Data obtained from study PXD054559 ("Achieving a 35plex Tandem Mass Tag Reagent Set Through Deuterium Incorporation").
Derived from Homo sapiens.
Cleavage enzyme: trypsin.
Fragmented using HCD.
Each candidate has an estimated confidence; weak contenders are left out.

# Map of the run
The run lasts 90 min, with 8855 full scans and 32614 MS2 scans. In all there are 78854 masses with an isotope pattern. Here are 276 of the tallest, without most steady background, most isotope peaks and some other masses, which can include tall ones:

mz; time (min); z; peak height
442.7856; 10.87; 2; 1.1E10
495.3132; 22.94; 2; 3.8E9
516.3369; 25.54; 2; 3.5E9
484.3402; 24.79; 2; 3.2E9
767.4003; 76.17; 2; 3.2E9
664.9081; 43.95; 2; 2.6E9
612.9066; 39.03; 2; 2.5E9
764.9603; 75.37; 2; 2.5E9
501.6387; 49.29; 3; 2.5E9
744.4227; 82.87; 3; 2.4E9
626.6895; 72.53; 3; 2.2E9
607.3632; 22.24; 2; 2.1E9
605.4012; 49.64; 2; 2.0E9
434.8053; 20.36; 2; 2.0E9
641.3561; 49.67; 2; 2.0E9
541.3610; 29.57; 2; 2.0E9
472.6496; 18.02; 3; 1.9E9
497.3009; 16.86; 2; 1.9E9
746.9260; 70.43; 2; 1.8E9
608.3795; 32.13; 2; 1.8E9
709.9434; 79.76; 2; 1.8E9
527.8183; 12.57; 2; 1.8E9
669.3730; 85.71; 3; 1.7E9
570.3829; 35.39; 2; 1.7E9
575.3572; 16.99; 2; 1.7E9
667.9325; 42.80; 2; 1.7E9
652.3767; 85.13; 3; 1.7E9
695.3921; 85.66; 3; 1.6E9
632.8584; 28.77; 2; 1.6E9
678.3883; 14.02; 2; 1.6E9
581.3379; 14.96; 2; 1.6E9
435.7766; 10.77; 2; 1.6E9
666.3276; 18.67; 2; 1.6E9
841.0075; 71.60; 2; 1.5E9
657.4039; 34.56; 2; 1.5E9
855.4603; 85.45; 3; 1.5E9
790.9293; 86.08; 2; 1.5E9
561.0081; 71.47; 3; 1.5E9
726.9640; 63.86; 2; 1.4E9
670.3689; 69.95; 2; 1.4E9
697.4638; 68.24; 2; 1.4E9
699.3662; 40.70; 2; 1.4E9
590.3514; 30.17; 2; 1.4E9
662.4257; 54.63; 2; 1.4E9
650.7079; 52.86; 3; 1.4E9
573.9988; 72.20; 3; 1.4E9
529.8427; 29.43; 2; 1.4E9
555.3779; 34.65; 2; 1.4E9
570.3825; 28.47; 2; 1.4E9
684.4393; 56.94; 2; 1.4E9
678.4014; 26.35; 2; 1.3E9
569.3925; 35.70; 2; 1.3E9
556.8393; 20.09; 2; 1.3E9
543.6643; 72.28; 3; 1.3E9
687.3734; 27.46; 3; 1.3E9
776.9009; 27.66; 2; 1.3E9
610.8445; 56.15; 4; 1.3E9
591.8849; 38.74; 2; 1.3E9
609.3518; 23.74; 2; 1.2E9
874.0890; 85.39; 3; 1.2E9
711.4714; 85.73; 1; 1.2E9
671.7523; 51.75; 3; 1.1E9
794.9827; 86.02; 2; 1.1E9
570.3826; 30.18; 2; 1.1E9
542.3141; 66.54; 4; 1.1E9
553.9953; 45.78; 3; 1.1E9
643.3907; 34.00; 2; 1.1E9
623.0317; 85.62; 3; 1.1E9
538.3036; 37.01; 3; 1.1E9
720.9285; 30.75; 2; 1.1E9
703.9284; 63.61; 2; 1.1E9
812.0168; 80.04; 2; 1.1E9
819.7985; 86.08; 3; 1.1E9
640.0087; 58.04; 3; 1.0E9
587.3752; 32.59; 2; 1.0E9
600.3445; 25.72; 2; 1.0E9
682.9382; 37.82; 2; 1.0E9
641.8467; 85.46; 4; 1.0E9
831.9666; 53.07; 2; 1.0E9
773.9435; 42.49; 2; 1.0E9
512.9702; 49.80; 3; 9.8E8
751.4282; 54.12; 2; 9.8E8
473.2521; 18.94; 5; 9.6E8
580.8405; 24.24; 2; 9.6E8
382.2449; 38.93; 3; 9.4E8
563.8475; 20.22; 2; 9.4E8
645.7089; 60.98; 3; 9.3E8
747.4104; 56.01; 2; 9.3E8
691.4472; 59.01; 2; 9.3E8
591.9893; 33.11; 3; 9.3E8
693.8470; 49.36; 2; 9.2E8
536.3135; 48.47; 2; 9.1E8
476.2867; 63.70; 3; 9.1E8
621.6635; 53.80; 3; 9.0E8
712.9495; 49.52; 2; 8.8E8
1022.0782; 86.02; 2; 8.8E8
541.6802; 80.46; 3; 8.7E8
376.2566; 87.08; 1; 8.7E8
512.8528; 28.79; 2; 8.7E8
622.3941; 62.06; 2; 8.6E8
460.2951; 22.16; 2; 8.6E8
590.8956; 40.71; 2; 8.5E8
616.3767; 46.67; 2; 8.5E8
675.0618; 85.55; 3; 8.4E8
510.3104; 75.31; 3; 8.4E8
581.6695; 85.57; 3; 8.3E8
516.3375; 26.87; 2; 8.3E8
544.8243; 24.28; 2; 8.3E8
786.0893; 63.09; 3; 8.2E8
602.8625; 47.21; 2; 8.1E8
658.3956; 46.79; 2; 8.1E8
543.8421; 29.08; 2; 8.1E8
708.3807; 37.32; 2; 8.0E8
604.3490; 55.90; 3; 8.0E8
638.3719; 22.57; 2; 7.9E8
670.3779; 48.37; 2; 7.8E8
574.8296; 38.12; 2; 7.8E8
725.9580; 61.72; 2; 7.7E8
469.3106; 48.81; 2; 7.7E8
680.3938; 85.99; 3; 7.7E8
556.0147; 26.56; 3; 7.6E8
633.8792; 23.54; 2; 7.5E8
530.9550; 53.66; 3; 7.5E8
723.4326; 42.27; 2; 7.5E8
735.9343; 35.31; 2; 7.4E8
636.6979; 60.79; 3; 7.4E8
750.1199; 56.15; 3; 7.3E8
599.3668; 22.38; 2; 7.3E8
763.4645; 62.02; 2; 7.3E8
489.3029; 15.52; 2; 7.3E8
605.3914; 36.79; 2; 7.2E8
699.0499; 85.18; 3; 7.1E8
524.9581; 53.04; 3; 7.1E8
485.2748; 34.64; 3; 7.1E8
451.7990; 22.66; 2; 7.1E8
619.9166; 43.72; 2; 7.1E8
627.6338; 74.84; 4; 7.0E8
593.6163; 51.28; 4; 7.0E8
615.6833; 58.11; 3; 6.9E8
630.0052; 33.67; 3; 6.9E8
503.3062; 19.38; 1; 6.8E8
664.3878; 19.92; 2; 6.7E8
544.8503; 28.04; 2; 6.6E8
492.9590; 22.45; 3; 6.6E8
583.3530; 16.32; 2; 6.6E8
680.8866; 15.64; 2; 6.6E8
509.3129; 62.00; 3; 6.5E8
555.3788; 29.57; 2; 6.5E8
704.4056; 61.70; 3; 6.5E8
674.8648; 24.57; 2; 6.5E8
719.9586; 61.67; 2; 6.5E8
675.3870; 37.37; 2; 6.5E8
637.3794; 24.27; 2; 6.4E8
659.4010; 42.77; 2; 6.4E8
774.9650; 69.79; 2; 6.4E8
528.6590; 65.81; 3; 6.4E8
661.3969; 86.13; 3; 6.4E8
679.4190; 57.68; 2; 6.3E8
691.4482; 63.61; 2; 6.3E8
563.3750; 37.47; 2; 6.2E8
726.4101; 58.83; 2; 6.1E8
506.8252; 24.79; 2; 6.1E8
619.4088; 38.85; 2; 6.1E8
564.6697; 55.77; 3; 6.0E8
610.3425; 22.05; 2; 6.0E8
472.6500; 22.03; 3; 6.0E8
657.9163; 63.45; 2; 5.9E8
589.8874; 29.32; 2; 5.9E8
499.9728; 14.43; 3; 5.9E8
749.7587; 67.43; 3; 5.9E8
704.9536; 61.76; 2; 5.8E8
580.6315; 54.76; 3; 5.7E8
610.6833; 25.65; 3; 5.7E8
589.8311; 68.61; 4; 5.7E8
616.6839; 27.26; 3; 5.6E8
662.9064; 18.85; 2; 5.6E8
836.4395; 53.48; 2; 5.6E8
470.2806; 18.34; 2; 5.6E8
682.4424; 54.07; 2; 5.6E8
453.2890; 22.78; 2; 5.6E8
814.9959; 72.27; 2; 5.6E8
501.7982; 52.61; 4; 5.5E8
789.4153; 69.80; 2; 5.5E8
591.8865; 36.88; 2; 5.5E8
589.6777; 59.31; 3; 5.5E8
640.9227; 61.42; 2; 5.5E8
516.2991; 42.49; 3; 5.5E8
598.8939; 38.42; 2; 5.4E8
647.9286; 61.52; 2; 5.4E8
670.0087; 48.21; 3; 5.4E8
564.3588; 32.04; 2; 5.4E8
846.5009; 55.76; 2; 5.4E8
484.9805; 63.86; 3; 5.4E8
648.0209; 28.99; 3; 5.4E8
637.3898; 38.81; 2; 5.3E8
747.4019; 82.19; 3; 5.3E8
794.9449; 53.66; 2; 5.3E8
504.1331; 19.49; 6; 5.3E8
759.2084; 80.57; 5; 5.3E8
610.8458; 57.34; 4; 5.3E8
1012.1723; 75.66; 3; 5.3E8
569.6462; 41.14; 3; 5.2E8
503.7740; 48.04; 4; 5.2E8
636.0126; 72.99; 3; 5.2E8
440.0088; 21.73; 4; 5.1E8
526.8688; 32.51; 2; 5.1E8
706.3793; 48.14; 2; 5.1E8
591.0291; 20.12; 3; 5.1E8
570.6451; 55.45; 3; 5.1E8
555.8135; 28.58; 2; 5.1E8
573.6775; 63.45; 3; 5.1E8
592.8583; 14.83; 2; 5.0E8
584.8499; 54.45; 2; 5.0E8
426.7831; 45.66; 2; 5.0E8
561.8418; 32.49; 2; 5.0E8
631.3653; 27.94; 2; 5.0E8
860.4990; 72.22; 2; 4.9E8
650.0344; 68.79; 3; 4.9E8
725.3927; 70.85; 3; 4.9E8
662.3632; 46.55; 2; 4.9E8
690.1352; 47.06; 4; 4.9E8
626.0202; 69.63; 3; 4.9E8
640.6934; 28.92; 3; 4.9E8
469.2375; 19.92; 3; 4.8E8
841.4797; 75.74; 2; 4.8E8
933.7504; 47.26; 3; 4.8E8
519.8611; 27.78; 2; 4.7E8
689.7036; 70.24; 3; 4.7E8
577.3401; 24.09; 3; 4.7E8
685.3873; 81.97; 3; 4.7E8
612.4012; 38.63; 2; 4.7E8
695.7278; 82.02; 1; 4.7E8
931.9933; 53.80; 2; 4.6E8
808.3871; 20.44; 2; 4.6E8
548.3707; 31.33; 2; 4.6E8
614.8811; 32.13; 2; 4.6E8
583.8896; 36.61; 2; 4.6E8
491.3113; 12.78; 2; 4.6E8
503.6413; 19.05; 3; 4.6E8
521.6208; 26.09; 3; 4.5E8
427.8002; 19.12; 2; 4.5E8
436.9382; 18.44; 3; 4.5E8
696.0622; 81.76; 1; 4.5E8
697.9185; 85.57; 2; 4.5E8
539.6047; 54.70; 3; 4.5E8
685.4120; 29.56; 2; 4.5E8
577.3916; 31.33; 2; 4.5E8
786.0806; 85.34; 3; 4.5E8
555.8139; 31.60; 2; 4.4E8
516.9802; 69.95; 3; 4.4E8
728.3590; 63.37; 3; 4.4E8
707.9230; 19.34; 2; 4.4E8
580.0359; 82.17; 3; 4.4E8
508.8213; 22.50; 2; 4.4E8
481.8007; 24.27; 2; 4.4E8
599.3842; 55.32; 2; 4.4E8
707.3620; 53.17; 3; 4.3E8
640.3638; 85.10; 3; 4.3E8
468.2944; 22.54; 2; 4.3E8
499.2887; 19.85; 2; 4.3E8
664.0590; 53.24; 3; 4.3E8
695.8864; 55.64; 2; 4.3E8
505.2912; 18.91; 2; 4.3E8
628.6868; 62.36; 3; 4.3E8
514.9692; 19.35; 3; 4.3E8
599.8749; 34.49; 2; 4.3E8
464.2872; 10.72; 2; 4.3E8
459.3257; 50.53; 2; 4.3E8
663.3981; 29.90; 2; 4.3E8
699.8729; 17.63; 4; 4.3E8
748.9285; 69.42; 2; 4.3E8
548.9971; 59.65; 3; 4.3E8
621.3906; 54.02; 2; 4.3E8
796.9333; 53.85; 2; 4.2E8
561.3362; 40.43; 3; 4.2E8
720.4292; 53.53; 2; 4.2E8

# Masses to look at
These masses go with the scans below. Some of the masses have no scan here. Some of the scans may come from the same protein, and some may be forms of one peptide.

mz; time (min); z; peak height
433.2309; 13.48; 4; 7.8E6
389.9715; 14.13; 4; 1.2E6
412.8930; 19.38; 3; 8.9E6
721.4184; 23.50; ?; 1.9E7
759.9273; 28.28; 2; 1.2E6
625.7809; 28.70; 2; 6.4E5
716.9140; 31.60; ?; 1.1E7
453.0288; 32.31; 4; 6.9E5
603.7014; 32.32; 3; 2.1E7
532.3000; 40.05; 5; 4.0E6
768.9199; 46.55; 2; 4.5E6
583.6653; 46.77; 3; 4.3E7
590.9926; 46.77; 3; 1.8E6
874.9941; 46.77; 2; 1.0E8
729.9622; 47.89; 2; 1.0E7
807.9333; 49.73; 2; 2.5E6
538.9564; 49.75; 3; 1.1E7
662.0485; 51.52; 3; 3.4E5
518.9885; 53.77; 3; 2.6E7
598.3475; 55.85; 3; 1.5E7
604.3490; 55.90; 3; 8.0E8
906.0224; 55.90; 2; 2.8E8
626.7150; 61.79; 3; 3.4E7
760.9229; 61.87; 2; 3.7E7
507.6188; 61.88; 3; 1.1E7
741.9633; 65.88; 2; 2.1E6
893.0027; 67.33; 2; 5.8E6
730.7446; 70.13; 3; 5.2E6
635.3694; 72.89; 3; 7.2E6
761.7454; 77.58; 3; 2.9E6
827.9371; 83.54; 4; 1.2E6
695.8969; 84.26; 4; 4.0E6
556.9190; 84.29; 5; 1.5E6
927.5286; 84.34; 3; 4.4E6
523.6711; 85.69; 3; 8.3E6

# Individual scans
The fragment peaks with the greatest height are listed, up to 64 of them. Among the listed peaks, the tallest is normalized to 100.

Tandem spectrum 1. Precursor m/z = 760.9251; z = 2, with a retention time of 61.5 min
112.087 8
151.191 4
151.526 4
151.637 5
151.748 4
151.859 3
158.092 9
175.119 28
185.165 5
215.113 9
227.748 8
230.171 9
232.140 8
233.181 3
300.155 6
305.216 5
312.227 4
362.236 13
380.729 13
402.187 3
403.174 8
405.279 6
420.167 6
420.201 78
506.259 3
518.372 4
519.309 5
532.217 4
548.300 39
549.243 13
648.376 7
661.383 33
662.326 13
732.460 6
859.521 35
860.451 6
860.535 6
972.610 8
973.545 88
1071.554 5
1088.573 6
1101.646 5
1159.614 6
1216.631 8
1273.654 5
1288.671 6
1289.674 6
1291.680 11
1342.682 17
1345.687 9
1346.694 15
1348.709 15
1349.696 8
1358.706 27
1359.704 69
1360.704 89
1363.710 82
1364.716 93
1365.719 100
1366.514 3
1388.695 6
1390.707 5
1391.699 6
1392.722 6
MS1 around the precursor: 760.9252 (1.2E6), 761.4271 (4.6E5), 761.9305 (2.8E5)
Potential peptides:
* [TMTpro]-GADLVVIEGMGR, probability 99%
Ion assignments: R-17 immonium at 112.087; y1-17 at 158.092; y1 at 175.119; y2-17 at 215.113; y2 at 232.140; int ADL at 300.155; intact tag at 305.216; int LVV at 312.227; b1 at 362.236; y4-17 at 403.174; a2 at 405.279; y4 at 420.201; y5-17 at 532.217; b3 at 548.300; y5 at 549.243; b4 at 661.383; y6 at 662.326; b6 at 859.521; b7 at 972.610; y9 at 973.545; y10-17 at 1071.554; y10 at 1088.573; b8 at 1101.646; y11 at 1159.614

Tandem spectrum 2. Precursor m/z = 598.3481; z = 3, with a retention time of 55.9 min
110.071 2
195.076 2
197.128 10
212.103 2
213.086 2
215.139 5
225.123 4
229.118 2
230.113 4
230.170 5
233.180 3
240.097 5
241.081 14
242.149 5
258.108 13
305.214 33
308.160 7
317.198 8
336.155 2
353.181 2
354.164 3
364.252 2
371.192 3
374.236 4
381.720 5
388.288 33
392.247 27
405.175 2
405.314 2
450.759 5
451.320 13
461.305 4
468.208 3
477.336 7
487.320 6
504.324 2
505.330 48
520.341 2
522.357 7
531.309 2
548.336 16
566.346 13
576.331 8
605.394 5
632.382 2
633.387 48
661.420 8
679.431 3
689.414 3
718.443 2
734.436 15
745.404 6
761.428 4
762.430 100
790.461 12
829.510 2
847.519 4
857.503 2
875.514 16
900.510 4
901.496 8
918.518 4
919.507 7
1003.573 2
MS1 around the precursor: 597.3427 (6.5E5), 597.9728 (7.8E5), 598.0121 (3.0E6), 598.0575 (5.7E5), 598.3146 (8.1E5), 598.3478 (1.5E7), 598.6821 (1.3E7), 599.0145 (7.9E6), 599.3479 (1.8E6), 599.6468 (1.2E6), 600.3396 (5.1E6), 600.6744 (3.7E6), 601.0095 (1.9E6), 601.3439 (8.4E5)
Potential peptides: unassigned

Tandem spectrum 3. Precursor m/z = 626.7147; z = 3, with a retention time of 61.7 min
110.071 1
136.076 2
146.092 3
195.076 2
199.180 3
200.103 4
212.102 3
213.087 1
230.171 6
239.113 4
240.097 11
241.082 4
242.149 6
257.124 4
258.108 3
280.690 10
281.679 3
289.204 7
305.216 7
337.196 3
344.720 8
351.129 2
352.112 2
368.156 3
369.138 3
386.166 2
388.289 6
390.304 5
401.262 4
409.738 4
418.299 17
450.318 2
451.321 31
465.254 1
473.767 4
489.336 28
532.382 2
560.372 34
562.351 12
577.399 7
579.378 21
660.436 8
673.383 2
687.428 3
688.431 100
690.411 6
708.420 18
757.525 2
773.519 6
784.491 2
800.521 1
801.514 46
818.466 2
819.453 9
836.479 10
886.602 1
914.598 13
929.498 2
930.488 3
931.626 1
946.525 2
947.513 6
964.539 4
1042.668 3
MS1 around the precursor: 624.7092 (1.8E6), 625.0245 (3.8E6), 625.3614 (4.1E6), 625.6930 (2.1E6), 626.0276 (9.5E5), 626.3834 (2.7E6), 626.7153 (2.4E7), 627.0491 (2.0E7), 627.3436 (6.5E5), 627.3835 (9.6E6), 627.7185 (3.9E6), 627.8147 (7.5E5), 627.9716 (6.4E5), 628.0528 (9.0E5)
Potential peptides:
* [TMTpro]-IAAQLLQQEQK[TMTpro], probability 99%
Ion assignments: int AQ at 200.103; int QE-18 at 240.097; int QL at 242.149; int QQ at 257.124; int QE at 258.108; y2-17^2+ at 281.679; intact tag at 305.216; int QQE-18 at 368.156; int QQE at 386.166; a1 at 390.304; y4-18^2+ at 409.738; b1 at 418.299; y1 at 451.321; y5-18^2+ at 473.767; b2 at 489.336; a3 at 532.382; b3 at 560.372; y2-17 at 562.351; y2 at 579.378; a4 at 660.436; b4 at 688.431; y3-18 at 690.411; y3 at 708.420; a5 at 773.519; b5-17 at 784.491; b5 at 801.514; y4-18 at 818.466; y4-17 at 819.453; y4 at 836.479; a6 at 886.602; b6 at 914.598; y5-18 at 946.525; y5-17 at 947.513; y5 at 964.539

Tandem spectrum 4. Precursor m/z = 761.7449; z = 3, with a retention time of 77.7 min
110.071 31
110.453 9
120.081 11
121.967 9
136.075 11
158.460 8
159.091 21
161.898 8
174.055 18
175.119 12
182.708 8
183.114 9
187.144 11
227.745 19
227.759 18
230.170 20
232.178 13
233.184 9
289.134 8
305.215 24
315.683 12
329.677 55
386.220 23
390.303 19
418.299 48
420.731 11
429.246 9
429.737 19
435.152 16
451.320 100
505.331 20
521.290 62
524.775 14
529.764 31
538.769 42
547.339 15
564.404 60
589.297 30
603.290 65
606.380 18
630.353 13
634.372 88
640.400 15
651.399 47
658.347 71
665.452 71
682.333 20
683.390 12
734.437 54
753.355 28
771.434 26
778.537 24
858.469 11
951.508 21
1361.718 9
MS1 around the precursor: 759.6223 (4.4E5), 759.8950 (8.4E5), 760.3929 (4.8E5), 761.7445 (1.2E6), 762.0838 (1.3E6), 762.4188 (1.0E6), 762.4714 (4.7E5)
Potential peptides:
* [TMTpro]-TDHLSW[Dioxidation]EWNLTIK[TMTpro], probability 90%
Ion assignments: H immonium at 110.071; W immonium at 159.091; intact tag at 305.215; b3^2+ at 329.677; b4^2+ at 386.220; b5-18^2+ at 420.731; b5^2+ at 429.737; int SW[Dioxidation]E at 435.152; y1 at 451.320; b2 at 521.290; b6-18^2+ at 529.764; b6^2+ at 538.769; y2 at 564.404; b7^2+ at 603.290; a3 at 630.353; b3 at 658.347; y3 at 665.452; b9^2+ at 753.355; b4 at 771.434; y4 at 778.537; b5 at 858.469

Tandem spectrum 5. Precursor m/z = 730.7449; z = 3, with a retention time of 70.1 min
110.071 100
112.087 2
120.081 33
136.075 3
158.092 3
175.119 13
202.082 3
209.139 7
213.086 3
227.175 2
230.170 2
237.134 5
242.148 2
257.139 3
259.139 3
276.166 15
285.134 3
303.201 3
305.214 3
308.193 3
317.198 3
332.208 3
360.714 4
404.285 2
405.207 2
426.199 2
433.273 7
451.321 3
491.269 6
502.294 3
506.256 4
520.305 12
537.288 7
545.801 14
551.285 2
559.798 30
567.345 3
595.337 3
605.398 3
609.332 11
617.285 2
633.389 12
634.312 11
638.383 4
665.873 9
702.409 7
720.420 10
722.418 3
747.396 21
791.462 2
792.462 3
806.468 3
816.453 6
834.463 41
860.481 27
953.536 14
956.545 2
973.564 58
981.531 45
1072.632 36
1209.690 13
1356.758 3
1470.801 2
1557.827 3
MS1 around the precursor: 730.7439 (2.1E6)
Potential peptides:
* [TMTpro]-QSISNFHVLLLQTETR, probability 99%
Ion assignments: H immonium at 110.071; R-17 immonium at 112.087; F immonium at 120.081; y1-17 at 158.092; y1 at 175.119; int SN at 202.082; int HV-28 at 209.139; int LL at 227.175; int HV at 237.134; int LQ at 242.148; int FH-28 at 257.139; y2-17 at 259.139; y2 at 276.166; int FH at 285.134; intact tag at 305.214; y3 at 405.207; b1 at 433.273; b2-18 at 502.294; y4 at 506.256; b2 at 520.305; b7-17^2+ at 551.285; b7^2+ at 559.798; a3 at 605.398; b8^2+ at 609.332; y5-17 at 617.285; b3 at 633.389; y5 at 634.312; b9^2+ at 665.873; b4-18 at 702.409; b4 at 720.420; b10^2+ at 722.418; y6 at 747.396; a5 at 806.468; b5-18 at 816.453; b5 at 834.463; y7 at 860.481; a6 at 953.536; y8-17 at 956.545; y8 at 973.564; b6 at 981.531; y9 at 1072.632; y10 at 1209.690; y11 at 1356.758; y12 at 1470.801; y13 at 1557.827

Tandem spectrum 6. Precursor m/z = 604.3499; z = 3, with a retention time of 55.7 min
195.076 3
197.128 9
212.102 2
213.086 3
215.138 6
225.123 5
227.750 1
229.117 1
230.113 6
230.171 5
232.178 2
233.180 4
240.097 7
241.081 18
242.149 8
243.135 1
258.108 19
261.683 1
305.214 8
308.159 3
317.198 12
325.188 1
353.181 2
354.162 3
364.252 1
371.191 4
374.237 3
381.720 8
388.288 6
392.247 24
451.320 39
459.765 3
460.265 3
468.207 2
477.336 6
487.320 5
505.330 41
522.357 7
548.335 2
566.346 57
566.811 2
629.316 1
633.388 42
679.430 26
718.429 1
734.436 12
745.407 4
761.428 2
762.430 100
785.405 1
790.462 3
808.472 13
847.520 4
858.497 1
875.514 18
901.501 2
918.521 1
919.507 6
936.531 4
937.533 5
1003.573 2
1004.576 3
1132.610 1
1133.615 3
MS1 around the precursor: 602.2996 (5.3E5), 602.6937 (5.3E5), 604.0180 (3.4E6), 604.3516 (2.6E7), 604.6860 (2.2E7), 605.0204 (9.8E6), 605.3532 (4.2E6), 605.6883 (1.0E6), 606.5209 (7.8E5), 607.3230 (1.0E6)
Potential peptides:
* [TMTpro]-SIQEIQELDK[TMTpro], probability 99%
Ion assignments: int EI-28 at 215.138; int EI-18 at 225.123; int LD at 229.117; int QE-28 at 230.113; int QE-18 at 240.097; int IQ at 242.149; int EI at 243.135; int QE at 258.108; intact tag at 305.214; int IQE-18 at 353.181; a1 at 364.252; int IQE at 371.191; b1 at 392.247; y1 at 451.320; y5-18^2+ at 459.765; a2 at 477.336; b2-18 at 487.320; b2 at 505.330; y2-18 at 548.335; y2 at 566.346; b3 at 633.388; y3 at 679.430; a4 at 734.436; b4-17 at 745.407; b4 at 762.430; y4-18 at 790.462; y4 at 808.472; a5 at 847.520; b5 at 875.514; y5-18 at 918.521; y5-17 at 919.507; y5 at 936.531; b6 at 1003.573; b7 at 1132.610

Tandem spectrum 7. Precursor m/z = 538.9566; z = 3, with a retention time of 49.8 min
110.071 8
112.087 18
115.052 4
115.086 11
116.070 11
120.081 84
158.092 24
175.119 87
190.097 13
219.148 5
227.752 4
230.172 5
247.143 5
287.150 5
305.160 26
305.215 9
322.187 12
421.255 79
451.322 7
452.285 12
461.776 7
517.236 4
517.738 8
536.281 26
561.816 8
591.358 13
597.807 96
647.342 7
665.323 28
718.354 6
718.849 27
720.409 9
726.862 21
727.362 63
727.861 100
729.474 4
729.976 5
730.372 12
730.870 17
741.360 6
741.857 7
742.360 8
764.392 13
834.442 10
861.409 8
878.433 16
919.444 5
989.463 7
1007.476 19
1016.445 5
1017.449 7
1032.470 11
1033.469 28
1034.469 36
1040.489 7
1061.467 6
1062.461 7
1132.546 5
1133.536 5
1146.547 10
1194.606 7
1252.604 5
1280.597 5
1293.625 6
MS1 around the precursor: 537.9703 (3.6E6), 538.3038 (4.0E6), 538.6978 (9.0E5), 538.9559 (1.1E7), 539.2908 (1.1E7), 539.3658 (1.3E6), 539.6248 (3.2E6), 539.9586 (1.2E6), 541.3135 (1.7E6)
Potential peptides:
* [TMTpro]-FRENVEDVFR, probability 99%
Ion assignments: R-17 immonium at 112.087; F immonium at 120.081; y1-17 at 158.092; y1 at 175.119; int VF-28 at 219.148; int VF at 247.143; y2-17 at 305.160; intact tag at 305.215; y2 at 322.187; y3 at 421.255; b1 at 452.285; y4 at 536.281; b2-17 at 591.358; b7^2+ at 597.807; b8^2+ at 647.342; y5 at 665.323; y6 at 764.392; b4-17 at 834.442; y7-17 at 861.409; y7 at 878.433; y8-18 at 989.463; y8 at 1007.476; y9-17 at 1146.547; b7 at 1194.606

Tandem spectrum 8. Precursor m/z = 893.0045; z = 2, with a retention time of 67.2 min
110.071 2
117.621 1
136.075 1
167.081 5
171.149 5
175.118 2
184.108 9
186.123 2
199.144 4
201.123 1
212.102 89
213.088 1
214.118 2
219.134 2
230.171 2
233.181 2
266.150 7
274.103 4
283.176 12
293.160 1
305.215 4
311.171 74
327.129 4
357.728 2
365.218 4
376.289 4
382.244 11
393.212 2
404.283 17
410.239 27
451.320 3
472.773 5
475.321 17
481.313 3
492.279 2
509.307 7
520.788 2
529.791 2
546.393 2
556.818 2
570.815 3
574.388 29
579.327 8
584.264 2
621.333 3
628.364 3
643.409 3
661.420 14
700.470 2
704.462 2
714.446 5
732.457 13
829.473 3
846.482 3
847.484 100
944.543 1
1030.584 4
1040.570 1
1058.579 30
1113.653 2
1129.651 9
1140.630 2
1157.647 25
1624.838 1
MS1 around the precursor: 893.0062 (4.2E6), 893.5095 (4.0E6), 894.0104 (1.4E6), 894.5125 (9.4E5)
Potential peptides:
* [TMTpro]-VAVSADPNVPNVVVT, probability 99%
Ion assignments: int VV-28 at 171.149; int PN-28 at 184.108; int NV-28 at 186.123; int VV at 199.144; y2-18 at 201.123; int PN at 212.102; int DP at 213.088; int NV at 214.118; y2 at 219.134; int SAD at 274.103; intact tag at 305.215; int PNV at 311.171; int DPN at 327.129; a1 at 376.289; b1 at 404.283; int VPNV at 410.239; b2 at 475.321; int PNVVV at 509.307; a3 at 546.393; b3 at 574.388; int PNVPNV at 621.333; y6 at 628.364; b4-18 at 643.409; b4 at 661.420; a5 at 704.462; b5-18 at 714.446; b5 at 732.457; b6-18 at 829.473; b6 at 847.484; b7 at 944.543; a8 at 1030.584; b8-18 at 1040.570; b8 at 1058.579; a9 at 1129.651; b9-17 at 1140.630; b9 at 1157.647

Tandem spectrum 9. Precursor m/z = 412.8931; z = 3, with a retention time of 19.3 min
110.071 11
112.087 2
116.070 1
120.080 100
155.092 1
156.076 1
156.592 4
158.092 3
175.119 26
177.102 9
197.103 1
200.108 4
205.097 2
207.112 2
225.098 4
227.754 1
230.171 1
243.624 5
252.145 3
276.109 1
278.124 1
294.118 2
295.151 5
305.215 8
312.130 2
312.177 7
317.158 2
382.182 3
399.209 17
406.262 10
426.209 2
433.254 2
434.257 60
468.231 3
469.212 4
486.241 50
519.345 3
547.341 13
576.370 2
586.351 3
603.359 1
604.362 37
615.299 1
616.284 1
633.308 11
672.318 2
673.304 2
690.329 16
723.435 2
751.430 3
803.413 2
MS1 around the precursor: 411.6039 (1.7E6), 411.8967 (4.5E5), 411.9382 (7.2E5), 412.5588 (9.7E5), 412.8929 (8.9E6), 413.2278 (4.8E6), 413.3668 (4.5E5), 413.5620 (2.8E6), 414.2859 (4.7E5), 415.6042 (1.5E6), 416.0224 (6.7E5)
Potential peptides:
* [TMTpro]-ELGFSSHR, probability 99%
Ion assignments: H immonium at 110.071; R-17 immonium at 112.087; F immonium at 120.080; y2^2+ at 156.592; y1-17 at 158.092; y1 at 175.119; int GF-28 at 177.102; int SH-28 at 197.103; y3^2+ at 200.108; int GF at 205.097; int SH at 225.098; y4^2+ at 243.624; int SSH-18 at 294.118; y2-17 at 295.151; intact tag at 305.215; int SSH at 312.130; y2 at 312.177; y5^2+ at 317.158; y3-17 at 382.182; y3 at 399.209; a1 at 406.262; b1 at 434.257; y4-18 at 468.231; y4-17 at 469.212; y4 at 486.241; a2 at 519.345; b2 at 547.341; a3 at 576.370; b3-18 at 586.351; b3 at 604.362; y5-18 at 615.299; y5-17 at 616.284; y5 at 633.308; y6-18 at 672.318; y6-17 at 673.304; y6 at 690.329; a4 at 723.435; b4 at 751.430; y7 at 803.413

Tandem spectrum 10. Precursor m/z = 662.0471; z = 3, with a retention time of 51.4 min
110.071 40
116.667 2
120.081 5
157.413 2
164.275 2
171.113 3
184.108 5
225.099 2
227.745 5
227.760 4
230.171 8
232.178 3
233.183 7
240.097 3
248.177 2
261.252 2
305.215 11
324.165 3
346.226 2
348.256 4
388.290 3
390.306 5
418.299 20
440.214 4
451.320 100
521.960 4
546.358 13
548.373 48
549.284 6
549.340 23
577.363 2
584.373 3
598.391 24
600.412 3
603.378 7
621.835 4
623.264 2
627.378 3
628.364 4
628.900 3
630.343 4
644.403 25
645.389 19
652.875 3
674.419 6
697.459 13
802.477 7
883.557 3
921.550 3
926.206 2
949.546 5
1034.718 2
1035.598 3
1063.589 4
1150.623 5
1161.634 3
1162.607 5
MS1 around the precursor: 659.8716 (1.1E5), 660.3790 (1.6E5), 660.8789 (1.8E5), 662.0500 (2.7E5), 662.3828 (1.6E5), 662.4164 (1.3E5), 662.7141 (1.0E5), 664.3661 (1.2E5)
Potential peptides:
* [TMTpro]-LQQQFNSHVFK[TMTpro], probability 99%
Ion assignments: H immonium at 110.071; F immonium at 120.081; int SH at 225.099; intact tag at 305.215; int SHV at 324.165; a1 at 390.306; b1 at 418.299; y1 at 451.320; b2 at 546.358; y2 at 598.391; b3 at 674.419; y3 at 697.459; b4 at 802.477; y5 at 921.550; b5 at 949.546; y6 at 1035.598; b6 at 1063.589; b7 at 1150.623

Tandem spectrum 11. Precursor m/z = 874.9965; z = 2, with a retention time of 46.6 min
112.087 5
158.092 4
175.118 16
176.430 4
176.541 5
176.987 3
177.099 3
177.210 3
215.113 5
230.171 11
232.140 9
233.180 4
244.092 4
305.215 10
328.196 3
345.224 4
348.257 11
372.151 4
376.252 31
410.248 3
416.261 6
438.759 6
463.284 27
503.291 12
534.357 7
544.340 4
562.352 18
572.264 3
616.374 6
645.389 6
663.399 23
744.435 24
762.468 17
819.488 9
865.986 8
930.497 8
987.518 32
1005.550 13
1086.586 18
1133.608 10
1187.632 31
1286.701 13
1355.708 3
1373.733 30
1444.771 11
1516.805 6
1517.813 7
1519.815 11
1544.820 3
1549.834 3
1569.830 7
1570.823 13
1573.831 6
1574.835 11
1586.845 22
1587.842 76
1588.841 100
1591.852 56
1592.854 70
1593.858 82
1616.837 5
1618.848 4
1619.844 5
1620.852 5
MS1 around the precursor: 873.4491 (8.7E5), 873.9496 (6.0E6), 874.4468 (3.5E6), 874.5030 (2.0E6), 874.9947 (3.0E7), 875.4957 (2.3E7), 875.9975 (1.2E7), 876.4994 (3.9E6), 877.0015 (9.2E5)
Potential peptides:
* [TMTpro]-ASVTVGGEQISAIGR, probability 99%
Ion assignments: R-17 immonium at 112.087; y1-17 at 158.092; y1 at 175.118; y2-17 at 215.113; y2 at 232.140; int GGE at 244.092; intact tag at 305.215; y3-17 at 328.196; y3 at 345.224; a1 at 348.257; int GGEQ at 372.151; b1 at 376.252; y4 at 416.261; b2 at 463.284; y5 at 503.291; a3 at 534.357; b3-18 at 544.340; b3 at 562.352; y6 at 616.374; b4-18 at 645.389; b4 at 663.399; y7 at 744.435; b5 at 762.468; b6 at 819.488; prec-18^2+ at 865.986; y9 at 930.497; y10 at 987.518; b8 at 1005.550; y11 at 1086.586; b9 at 1133.608; y12 at 1187.632; y13 at 1286.701; y14 at 1373.733

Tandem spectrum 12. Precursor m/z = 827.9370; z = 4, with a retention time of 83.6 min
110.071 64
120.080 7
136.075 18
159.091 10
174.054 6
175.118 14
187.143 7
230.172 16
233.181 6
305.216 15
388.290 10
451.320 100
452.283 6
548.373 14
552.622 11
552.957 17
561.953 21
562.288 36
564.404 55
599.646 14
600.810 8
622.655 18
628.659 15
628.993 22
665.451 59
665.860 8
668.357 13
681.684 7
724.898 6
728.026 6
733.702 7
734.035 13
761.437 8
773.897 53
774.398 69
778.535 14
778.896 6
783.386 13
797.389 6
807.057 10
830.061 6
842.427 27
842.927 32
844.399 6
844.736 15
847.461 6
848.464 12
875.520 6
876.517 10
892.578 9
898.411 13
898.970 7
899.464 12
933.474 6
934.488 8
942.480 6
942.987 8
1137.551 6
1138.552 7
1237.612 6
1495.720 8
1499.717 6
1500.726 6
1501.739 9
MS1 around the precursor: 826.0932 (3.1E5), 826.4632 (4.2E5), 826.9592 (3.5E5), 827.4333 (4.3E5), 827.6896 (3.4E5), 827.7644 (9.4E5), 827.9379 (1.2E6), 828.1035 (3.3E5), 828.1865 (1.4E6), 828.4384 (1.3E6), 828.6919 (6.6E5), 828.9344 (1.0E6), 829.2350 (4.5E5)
Potential peptides:
* [TMTpro]-FTDDDK[TMTpro]TDHLSWEW[Dioxidation]NLTIK[TMTpro], probability 45%
* [TMTpro]-FTDDDK[TMTpro]TDHLSW[Dioxidation]EWNLTIK[TMTpro], probability 45%
Ion assignments for the first candidate: H immonium at 110.071; F immonium at 120.080; W immonium at 159.091; intact tag at 305.216; y1 at 451.320; b1 at 452.283; b9^3+ at 561.953; b9^3+ M+1 at 562.288; y2 at 564.404; b10^3+ at 599.646; b11^3+ at 628.659; b11^3+ M+1 at 628.993; y3 at 665.451; b6^2+ at 665.860; b3 at 668.357; b13^3+ at 733.702; b13^3+ M+1 at 734.035; b8^2+ at 773.897; b8^2+ M+1 at 774.398; y4 at 778.535; b4 at 783.386; b9^2+ at 842.427; b9^2+ M+1 at 842.927; b15^3+ at 844.399; b15^3+ M+1 at 844.736; y5 at 892.578; b5 at 898.411; b10^2+ at 898.970; b10^2+ M+1 at 899.464; b11-18^2+ at 933.474; b11^2+ at 942.480; b11^2+ M+1 at 942.987

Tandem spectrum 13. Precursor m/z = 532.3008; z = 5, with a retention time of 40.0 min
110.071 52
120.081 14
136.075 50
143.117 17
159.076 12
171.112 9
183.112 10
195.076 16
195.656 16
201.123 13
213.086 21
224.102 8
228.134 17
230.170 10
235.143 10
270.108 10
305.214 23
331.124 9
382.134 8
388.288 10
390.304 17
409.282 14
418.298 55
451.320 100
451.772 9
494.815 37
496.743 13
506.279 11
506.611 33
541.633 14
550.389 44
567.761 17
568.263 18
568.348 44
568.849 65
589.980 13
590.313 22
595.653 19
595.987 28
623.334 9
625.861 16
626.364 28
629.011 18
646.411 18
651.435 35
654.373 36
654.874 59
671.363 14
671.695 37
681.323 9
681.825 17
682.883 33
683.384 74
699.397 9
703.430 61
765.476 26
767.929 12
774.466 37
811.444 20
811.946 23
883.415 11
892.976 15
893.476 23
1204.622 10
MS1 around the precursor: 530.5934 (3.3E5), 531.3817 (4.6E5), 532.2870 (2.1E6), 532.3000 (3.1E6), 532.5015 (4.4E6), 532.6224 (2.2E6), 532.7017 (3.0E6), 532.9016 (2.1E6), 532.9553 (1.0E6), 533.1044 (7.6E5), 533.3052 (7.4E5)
Potential peptides:
* [TMTpro]-IDIGAVYSHRPNQHNTVK[TMTpro], probability 99%
Ion assignments: H immonium at 110.071; Y immonium at 136.075; int GAV at 228.134; intact tag at 305.214; a1 at 390.304; b1 at 418.298; y1 at 451.320; y5^2+ at 451.772; y2 at 550.389; y12^3+ at 595.653; y12^3+ M+1 at 595.987; b3 at 646.411; y3 at 651.435; y15^3+ at 671.363; y9^2+ at 699.397; b4 at 703.430; y4 at 765.476; y10^2+ at 767.929; b5 at 774.466; y11^2+ at 811.444; y11^2+ M+1 at 811.946; y12^2+ at 892.976; y12^2+ M+1 at 893.476

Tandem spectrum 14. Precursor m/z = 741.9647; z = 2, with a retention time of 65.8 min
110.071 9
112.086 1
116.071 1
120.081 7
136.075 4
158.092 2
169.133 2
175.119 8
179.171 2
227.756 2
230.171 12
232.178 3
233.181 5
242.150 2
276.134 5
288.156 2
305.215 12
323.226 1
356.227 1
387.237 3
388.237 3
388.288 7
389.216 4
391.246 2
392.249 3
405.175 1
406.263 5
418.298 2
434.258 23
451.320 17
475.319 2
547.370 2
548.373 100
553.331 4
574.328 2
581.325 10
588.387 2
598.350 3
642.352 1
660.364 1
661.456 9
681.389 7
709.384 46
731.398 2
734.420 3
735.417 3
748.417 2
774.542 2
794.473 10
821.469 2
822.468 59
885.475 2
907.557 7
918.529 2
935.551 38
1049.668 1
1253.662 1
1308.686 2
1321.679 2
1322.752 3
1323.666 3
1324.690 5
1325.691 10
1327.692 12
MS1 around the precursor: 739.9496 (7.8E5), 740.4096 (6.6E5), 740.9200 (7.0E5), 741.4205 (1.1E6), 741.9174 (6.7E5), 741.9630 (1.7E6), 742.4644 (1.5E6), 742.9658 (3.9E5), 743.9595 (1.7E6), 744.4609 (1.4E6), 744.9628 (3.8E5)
Potential peptides:
* [TMTpro]-EFQLIPK[TMTpro], probability 99%
Ion assignments: F immonium at 120.081; int QL at 242.150; int FQ at 276.134; intact tag at 305.215; int FQL at 389.216; a1 at 406.263; b1 at 434.258; y1 at 451.320; y2 at 548.373; a2 at 553.331; b2 at 581.325; y3 at 661.456; a3 at 681.389; b3 at 709.384; y4 at 774.542; a4 at 794.473; b4 at 822.468; a5 at 907.557; b5-17 at 918.529; b5 at 935.551; y6 at 1049.668

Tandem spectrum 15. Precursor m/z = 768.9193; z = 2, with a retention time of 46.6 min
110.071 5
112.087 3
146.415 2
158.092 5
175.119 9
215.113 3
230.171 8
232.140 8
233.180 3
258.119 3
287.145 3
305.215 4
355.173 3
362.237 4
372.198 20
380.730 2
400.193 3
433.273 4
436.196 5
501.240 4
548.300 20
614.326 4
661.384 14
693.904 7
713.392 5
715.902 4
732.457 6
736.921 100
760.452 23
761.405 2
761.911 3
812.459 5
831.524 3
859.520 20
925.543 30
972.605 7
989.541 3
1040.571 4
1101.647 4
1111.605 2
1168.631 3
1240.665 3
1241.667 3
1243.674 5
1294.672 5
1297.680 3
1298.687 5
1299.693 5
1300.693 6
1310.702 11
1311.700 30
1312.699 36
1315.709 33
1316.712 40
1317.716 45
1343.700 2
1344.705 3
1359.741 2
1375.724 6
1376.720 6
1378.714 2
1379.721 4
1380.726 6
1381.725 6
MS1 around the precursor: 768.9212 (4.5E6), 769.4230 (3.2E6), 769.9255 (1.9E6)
Compared with scan 1, this peptide measures about 15.99 Da heavier. Recurring here: that scan's b1, b3, b4, b6, b7, b8, y1 and y2. Moved by the same mass: that scan's y4 to 436.196, y9 to 989.541.
Potential peptides:
* [TMTpro]-GADLVVIEGM[Oxidation]GR, probability 99%
Ion assignments: R-17 immonium at 112.087; y1-17 at 158.092; y1 at 175.119; y2-17 at 215.113; y2 at 232.140; intact tag at 305.215; b1 at 362.237; y4-64 at 372.198; b2 at 433.273; y4 at 436.196; y5-64 at 501.240; b3 at 548.300; y6-64 at 614.326; b4 at 661.384; y7-64 at 713.392; a5 at 732.457; prec-64^2+ at 736.921; b5 at 760.452; y8-64 at 812.459; a6 at 831.524; b6 at 859.520; y9-64 at 925.543; b7 at 972.605; y9 at 989.541; y10-64 at 1040.571; b8 at 1101.647; y11-64 at 1111.605; b11-18 at 1344.705

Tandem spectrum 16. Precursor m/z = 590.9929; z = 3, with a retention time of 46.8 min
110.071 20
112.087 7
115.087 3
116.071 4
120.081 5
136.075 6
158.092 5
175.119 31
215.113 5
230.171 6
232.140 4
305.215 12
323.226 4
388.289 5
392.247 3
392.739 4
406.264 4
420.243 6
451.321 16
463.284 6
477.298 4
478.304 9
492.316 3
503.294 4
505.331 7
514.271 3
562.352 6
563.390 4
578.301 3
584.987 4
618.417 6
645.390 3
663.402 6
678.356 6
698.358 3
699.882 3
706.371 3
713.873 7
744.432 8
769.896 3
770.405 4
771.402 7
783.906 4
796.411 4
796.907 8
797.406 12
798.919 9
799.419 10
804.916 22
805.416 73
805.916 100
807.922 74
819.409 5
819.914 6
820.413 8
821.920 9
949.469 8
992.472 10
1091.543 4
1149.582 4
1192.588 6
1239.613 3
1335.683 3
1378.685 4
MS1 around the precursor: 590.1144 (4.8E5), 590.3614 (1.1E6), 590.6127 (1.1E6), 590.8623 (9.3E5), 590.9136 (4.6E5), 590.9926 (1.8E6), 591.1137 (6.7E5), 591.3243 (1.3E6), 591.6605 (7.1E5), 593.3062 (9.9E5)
Compared with scan 11, the neutral mass is about 21.98 Da heavier. Recurring here: scan 11's b2, b3, b4, y1, y2, y5 and y7.
Potential peptides:
* [TMTpro]-ASVTVGGEQISAIGR plus a sodium ion in place of a proton (+21.982 Da), site not determined, probability 90%
Ion assignments: R-17 immonium at 112.087; y1-17 at 158.092; y1 at 175.119; y2-17 at 215.113; y2 at 232.140; intact tag at 305.215; b2 at 463.284; y5 at 503.294; b3 at 562.352; prec-18^3+ at 584.987; b4-18 at 645.390; b4 at 663.402; y14^2+ at 698.358; y7 at 744.432; y10-17 at 992.472; y11-17 at 1091.543; y12-17 at 1192.588; y14-17 at 1378.685

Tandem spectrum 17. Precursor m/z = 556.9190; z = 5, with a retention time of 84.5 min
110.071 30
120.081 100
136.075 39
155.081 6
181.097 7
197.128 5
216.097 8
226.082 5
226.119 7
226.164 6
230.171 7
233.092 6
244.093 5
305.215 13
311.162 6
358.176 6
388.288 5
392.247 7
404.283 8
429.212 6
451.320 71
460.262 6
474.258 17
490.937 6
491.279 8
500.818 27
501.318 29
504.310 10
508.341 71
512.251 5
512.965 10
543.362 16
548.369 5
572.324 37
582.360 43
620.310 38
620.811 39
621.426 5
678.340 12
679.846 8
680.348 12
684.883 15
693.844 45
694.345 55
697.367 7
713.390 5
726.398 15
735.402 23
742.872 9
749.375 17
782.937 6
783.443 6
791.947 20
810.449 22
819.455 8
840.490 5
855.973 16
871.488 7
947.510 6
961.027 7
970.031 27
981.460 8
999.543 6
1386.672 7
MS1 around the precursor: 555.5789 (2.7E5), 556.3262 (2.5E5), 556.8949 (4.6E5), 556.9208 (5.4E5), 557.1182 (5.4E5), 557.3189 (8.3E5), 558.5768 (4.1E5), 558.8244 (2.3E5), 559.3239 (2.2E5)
Potential peptides:
* [TMTpro]-VQTERPQPQTLQLDFLMK[TMTpro], probability 99%
Ion assignments: F immonium at 120.081; y1^2+ at 226.164; intact tag at 305.215; b1 at 404.283; y1 at 451.320; b7^2+ at 572.324; y2 at 582.360; b9^2+ at 684.883; b10-18^2+ at 726.398; b10^2+ at 735.402; b11-18^2+ at 782.937; b11-18^2+ M+1 at 783.443; b11^2+ at 791.947; b12^2+ at 855.973; b14-18^2+ at 961.027; b14^2+ at 970.031

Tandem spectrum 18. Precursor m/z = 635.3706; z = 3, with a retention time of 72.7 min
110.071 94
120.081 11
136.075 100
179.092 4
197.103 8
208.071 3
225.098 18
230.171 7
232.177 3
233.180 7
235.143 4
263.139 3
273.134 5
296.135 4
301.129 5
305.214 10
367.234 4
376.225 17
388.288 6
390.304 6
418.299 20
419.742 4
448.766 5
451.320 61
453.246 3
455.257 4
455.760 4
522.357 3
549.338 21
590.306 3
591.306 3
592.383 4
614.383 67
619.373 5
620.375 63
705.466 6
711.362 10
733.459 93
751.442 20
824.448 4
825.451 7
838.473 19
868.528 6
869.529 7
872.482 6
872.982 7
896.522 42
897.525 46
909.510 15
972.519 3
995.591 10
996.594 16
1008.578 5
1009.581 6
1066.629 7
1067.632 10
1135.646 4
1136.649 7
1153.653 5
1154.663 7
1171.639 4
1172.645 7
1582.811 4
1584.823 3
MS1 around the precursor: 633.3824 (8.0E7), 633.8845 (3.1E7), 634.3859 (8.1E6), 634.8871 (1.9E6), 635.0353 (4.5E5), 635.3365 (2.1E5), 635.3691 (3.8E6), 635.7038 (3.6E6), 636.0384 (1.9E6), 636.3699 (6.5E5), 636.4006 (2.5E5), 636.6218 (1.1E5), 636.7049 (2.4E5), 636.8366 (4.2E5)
Potential peptides:
* [TMTpro]-LMALYVASHYK[TMTpro], probability 99%
Ion assignments: H immonium at 110.071; Y immonium at 136.075; int SH-28 at 197.103; int SH at 225.098; int YV-28 at 235.143; int YV at 263.139; int HY-28 at 273.134; int ASH at 296.135; int HY at 301.129; intact tag at 305.214; y3^2+ at 376.225; a1 at 390.304; b1 at 418.299; y4^2+ at 419.742; y1 at 451.320; y5^2+ at 455.257; y5^2+ M+1 at 455.760; b2 at 549.338; a3 at 592.383; y2 at 614.383; b3 at 620.375; a4 at 705.466; b4 at 733.459; y3 at 751.442; y4 at 838.473; a5 at 868.528; b5 at 896.522; b5 M+1 at 897.525; y5 at 909.510; b6 at 995.591; y6 at 1008.578; b7 at 1066.629; b8-18 at 1135.646; b8 at 1153.653; y7 at 1171.639

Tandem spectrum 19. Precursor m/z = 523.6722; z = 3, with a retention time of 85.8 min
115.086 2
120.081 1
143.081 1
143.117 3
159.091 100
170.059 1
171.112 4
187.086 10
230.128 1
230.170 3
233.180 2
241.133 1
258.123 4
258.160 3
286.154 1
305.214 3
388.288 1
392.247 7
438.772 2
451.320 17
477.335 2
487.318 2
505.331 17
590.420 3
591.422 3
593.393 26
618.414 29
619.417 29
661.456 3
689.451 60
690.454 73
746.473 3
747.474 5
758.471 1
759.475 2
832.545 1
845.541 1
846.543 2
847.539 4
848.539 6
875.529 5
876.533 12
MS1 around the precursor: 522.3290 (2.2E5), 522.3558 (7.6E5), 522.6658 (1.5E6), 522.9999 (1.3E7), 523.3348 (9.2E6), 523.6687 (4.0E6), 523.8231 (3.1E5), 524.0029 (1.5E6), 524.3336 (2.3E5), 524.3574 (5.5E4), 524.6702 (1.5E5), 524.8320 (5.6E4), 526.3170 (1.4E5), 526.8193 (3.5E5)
Potential peptides:
* [TMTpro]-SLLAWVAAK[TMTpro] with an M+2 precursor, probability 90%
Ion assignments: int AA-28 at 115.086; int AA at 143.081; int VA-28 at 143.117; W immonium at 159.091; int VA at 171.112; int AW-28 at 230.128; int AW at 258.123; int WV-28 at 258.160; int WV at 286.154; intact tag at 305.214; b1 at 392.247; y1 at 451.320; a2 at 477.335; b2-18 at 487.318; b2 at 505.331; a3 at 590.420; a3 M+1 at 591.422; y3 at 593.393; b3 at 618.414; b3 M+1 at 619.417; a4 at 661.456; b4 at 689.451; b4 M+1 at 690.454; a5 at 847.539; a5 M+1 at 848.539; b5 at 875.529; b5 M+1 at 876.533

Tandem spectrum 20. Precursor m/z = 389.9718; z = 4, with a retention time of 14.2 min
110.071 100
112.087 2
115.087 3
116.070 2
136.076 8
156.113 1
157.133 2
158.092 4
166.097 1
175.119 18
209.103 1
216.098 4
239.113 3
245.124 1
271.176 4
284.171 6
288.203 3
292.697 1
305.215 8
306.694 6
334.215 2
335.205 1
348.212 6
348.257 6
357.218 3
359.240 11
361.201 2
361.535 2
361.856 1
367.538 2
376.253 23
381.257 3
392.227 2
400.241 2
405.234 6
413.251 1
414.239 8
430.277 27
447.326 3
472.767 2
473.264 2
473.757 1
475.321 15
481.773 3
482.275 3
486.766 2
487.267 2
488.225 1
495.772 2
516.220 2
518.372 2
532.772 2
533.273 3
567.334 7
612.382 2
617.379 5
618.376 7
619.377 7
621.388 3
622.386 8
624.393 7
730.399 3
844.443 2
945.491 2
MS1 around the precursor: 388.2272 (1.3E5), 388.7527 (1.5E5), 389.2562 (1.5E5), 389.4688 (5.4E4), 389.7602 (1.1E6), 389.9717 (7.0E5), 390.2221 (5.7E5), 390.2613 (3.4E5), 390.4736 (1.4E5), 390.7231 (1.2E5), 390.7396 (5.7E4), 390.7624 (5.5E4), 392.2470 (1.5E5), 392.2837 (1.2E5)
Potential peptides:
* [TMTpro]-AVHTNYHAALR, probability 99%
Ion assignments: H immonium at 110.071; R-17 immonium at 112.087; Y immonium at 136.076; y1-17 at 158.092; y1 at 175.119; int HA at 209.103; int TN at 216.098; int HT at 239.113; y2-17 at 271.176; y5^2+ at 284.171; y2 at 288.203; intact tag at 305.215; b3^2+ at 306.694; b4-18^2+ at 348.212; a1 at 348.257; b4^2+ at 357.218; y3 at 359.240; b1 at 376.253; b5-18^2+ at 405.234; y4-17 at 413.251; b5^2+ at 414.239; y4 at 430.277; a2 at 447.326; b2 at 475.321; b6-18^2+ at 486.766; b6-18^2+ M+1 at 487.267; b6^2+ at 495.772; int HTNY at 516.220; y9-18^2+ at 532.772; y5 at 567.334; b3 at 612.382; y6 at 730.399; y7 at 844.443; y8 at 945.491

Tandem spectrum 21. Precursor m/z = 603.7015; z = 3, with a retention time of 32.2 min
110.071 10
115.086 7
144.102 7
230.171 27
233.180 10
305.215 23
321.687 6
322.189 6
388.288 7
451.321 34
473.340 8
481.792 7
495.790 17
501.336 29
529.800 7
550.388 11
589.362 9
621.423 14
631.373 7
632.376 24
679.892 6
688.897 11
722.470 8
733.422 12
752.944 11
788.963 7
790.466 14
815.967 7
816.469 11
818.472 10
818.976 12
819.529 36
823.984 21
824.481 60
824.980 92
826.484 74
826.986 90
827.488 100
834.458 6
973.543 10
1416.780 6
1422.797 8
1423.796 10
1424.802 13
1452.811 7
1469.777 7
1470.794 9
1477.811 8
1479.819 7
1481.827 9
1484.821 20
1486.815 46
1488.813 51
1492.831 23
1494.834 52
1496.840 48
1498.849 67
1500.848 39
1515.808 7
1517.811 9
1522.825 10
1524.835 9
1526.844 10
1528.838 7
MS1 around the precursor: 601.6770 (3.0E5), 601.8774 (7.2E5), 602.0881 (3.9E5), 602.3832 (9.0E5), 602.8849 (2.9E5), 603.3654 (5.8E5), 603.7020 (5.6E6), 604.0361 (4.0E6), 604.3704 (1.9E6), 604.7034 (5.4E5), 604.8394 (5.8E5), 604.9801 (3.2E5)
Potential peptides:
* [TMTpro]-PVMTTRPTAVK[TMTpro], probability 99%
Ion assignments: intact tag at 305.215; y1 at 451.321; a2 at 473.340; b6^2+ at 495.790; b2 at 501.336; y2 at 550.388; y8^2+ at 589.362; y3 at 621.423; b3 at 632.376; b10^2+ at 679.892; y4 at 722.470; b4 at 733.422; b5-18 at 816.469; y5 at 819.529; b6-17 at 973.543

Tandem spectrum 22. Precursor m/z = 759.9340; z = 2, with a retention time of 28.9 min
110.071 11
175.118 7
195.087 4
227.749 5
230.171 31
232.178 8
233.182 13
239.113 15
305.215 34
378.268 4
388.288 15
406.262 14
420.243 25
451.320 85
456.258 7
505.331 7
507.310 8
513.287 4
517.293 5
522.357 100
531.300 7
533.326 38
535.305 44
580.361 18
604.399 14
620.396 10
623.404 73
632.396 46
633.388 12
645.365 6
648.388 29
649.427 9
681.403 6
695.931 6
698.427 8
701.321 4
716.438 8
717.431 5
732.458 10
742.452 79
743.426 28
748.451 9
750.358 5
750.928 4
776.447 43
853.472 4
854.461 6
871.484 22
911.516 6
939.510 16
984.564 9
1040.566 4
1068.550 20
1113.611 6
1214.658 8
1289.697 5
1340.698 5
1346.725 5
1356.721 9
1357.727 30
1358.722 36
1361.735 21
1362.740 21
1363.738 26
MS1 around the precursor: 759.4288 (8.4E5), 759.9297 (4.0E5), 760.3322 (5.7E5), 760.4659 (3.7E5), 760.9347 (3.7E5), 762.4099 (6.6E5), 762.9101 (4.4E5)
Potential peptides:
* [TMTpro]-TEIQYEK[TMTpro], probability 99%
Ion assignments: intact tag at 305.215; a1 at 378.268; b1 at 406.262; y1 at 451.320; a2 at 507.310; b2-18 at 517.293; b2 at 535.305; y2 at 580.361; a3 at 620.396; b3 at 648.388; y3 at 743.426; a4 at 748.451; prec-18^2+ at 750.928; b4 at 776.447; y4-18 at 853.472; y4-17 at 854.461; y4 at 871.484; a5 at 911.516; b5 at 939.510; y5 at 984.564; b6 at 1068.550; y6 at 1113.611

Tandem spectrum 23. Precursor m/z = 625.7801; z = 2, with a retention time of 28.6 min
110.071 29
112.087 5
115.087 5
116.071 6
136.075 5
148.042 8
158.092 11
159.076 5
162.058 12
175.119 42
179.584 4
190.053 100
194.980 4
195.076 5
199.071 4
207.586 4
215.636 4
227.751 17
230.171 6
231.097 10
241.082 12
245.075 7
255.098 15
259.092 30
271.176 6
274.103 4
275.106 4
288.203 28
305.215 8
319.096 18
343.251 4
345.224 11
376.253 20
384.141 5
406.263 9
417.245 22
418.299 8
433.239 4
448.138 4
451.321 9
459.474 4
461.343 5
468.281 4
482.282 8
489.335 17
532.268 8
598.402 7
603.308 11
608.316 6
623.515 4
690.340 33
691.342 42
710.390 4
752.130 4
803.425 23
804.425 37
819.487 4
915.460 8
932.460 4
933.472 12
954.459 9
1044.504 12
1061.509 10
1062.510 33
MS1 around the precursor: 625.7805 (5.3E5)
Potential peptides:
* [Acetyl]-M[Oxidation]EELSADEIR, probability 99%
Ion assignments: R-17 immonium at 112.087; y1-17 at 158.092; int SA at 159.076; a1 at 162.058; y1 at 175.119; b1 at 190.053; int EE-28 at 231.097; int EE-18 at 241.082; int DE at 245.075; b2-64 at 255.098; int EE at 259.092; y2-17 at 271.176; int SAD at 274.103; y2 at 288.203; b2 at 319.096; b3-64 at 384.141; y3 at 417.245; b3 at 448.138; y4 at 532.268; y5 at 603.308; y6 at 690.340; y7 at 803.425; y8 at 932.460; y9 at 1061.509

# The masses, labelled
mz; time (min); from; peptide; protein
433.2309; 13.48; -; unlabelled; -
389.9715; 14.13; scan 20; [TMTpro]-AVHTNYHAALR; PANK4
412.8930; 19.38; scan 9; [TMTpro]-ELGFSSHR; NAT10
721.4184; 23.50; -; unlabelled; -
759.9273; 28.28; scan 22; [TMTpro]-TEIQYEK[TMTpro]; WDFY3
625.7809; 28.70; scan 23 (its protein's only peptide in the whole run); [Acetyl]-M[Oxidation]EELSADEIR; UBE4B (rests on one peptide)
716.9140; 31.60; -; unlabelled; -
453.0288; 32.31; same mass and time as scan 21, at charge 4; [TMTpro]-PVMTTRPTAVK[TMTpro]; FNBP4
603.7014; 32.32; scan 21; [TMTpro]-PVMTTRPTAVK[TMTpro]; FNBP4
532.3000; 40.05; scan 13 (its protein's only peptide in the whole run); [TMTpro]-IDIGAVYSHRPNQHNTVK[TMTpro]; PRIM1 (rests on one peptide)
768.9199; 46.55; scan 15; [TMTpro]-GADLVVIEGM[Oxidation]GR; PANK4
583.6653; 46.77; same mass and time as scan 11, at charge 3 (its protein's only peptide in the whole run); [TMTpro]-ASVTVGGEQISAIGR; DTD1 (rests on one peptide)
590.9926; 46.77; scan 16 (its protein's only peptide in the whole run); [TMTpro]-ASVTVGGEQISAIGR plus a sodium ion in place of a proton (+21.982 Da), site not determined; DTD1 (rests on one peptide)
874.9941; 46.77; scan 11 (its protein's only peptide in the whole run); [TMTpro]-ASVTVGGEQISAIGR; DTD1 (rests on one peptide)
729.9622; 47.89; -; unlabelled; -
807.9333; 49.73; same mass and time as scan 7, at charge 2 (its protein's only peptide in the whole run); [TMTpro]-FRENVEDVFR; RHOF (rests on one peptide)
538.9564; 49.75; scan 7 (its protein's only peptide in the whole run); [TMTpro]-FRENVEDVFR; RHOF (rests on one peptide)
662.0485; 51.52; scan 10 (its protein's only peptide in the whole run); [TMTpro]-LQQQFNSHVFK[TMTpro]; MYO5B (rests on one peptide)
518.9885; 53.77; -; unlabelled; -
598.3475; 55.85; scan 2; unlabelled; -
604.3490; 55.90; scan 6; [TMTpro]-SIQEIQELDK[TMTpro]; ARHGDIA
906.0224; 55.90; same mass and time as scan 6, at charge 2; [TMTpro]-SIQEIQELDK[TMTpro]; ARHGDIA
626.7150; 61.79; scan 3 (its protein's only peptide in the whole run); [TMTpro]-IAAQLLQQEQK[TMTpro]; LRCH2 (rests on one peptide)
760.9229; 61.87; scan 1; [TMTpro]-GADLVVIEGMGR; PANK4
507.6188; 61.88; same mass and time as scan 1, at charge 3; [TMTpro]-GADLVVIEGMGR; PANK4
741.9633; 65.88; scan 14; [TMTpro]-EFQLIPK[TMTpro]; WDFY3
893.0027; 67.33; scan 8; [TMTpro]-VAVSADPNVPNVVVT; ARHGDIA
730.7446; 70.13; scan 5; [TMTpro]-QSISNFHVLLLQTETR; FNBP4
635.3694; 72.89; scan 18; [TMTpro]-LMALYVASHYK[TMTpro]; NAT10
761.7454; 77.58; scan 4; [TMTpro]-TDHLSW[Dioxidation]EWNLTIK[TMTpro]; ARHGDIA
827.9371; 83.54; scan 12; [TMTpro]-FTDDDK[TMTpro]TDHLSWEW[Dioxidation]NLTIK[TMTpro] (site uncertain); ARHGDIA
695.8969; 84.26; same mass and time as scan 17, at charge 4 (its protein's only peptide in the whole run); [TMTpro]-VQTERPQPQTLQLDFLMK[TMTpro]; DCTN6 (rests on one peptide)
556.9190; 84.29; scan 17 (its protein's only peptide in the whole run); [TMTpro]-VQTERPQPQTLQLDFLMK[TMTpro]; DCTN6 (rests on one peptide)
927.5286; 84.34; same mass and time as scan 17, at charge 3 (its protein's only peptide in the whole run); [TMTpro]-VQTERPQPQTLQLDFLMK[TMTpro]; DCTN6 (rests on one peptide)
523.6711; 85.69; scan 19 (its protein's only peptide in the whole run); [TMTpro]-SLLAWVAAK[TMTpro] with an M+2 precursor; PRORP (rests on one peptide)

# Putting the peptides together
- Scans 1, 15 and 20: 2 peptides of 4'-phosphopantetheine phosphatase (PANK4, Q9NVE7). These scans cover residues 717-739 of its 773 residues.
- Scans 4, 6, 8 and 12: 4 peptides of Rho GDP-dissociation inhibitor 1 (ARHGDIA, P52565). These scans cover residues 34-43, 59-73 and 181-199 of its 204 residues.
- Scans 5 and 21: 2 peptides of Formin-binding protein 4 (FNBP4, Q8N3X1). These scans cover residues 92-102 and 549-564 of its 1017 residues.
- Scans 9 and 18: 2 peptides of RNA cytidine acetyltransferase (NAT10, Q9H0A0). These scans cover residues 62-69 and 529-539 of its 1025 residues.
- Scans 14 and 22: 2 peptides of WD repeat and FYVE domain-containing protein 3 (WDFY3, Q8IZQ1). These scans cover residues 708-714 and 1542-1548 of its 3526 residues.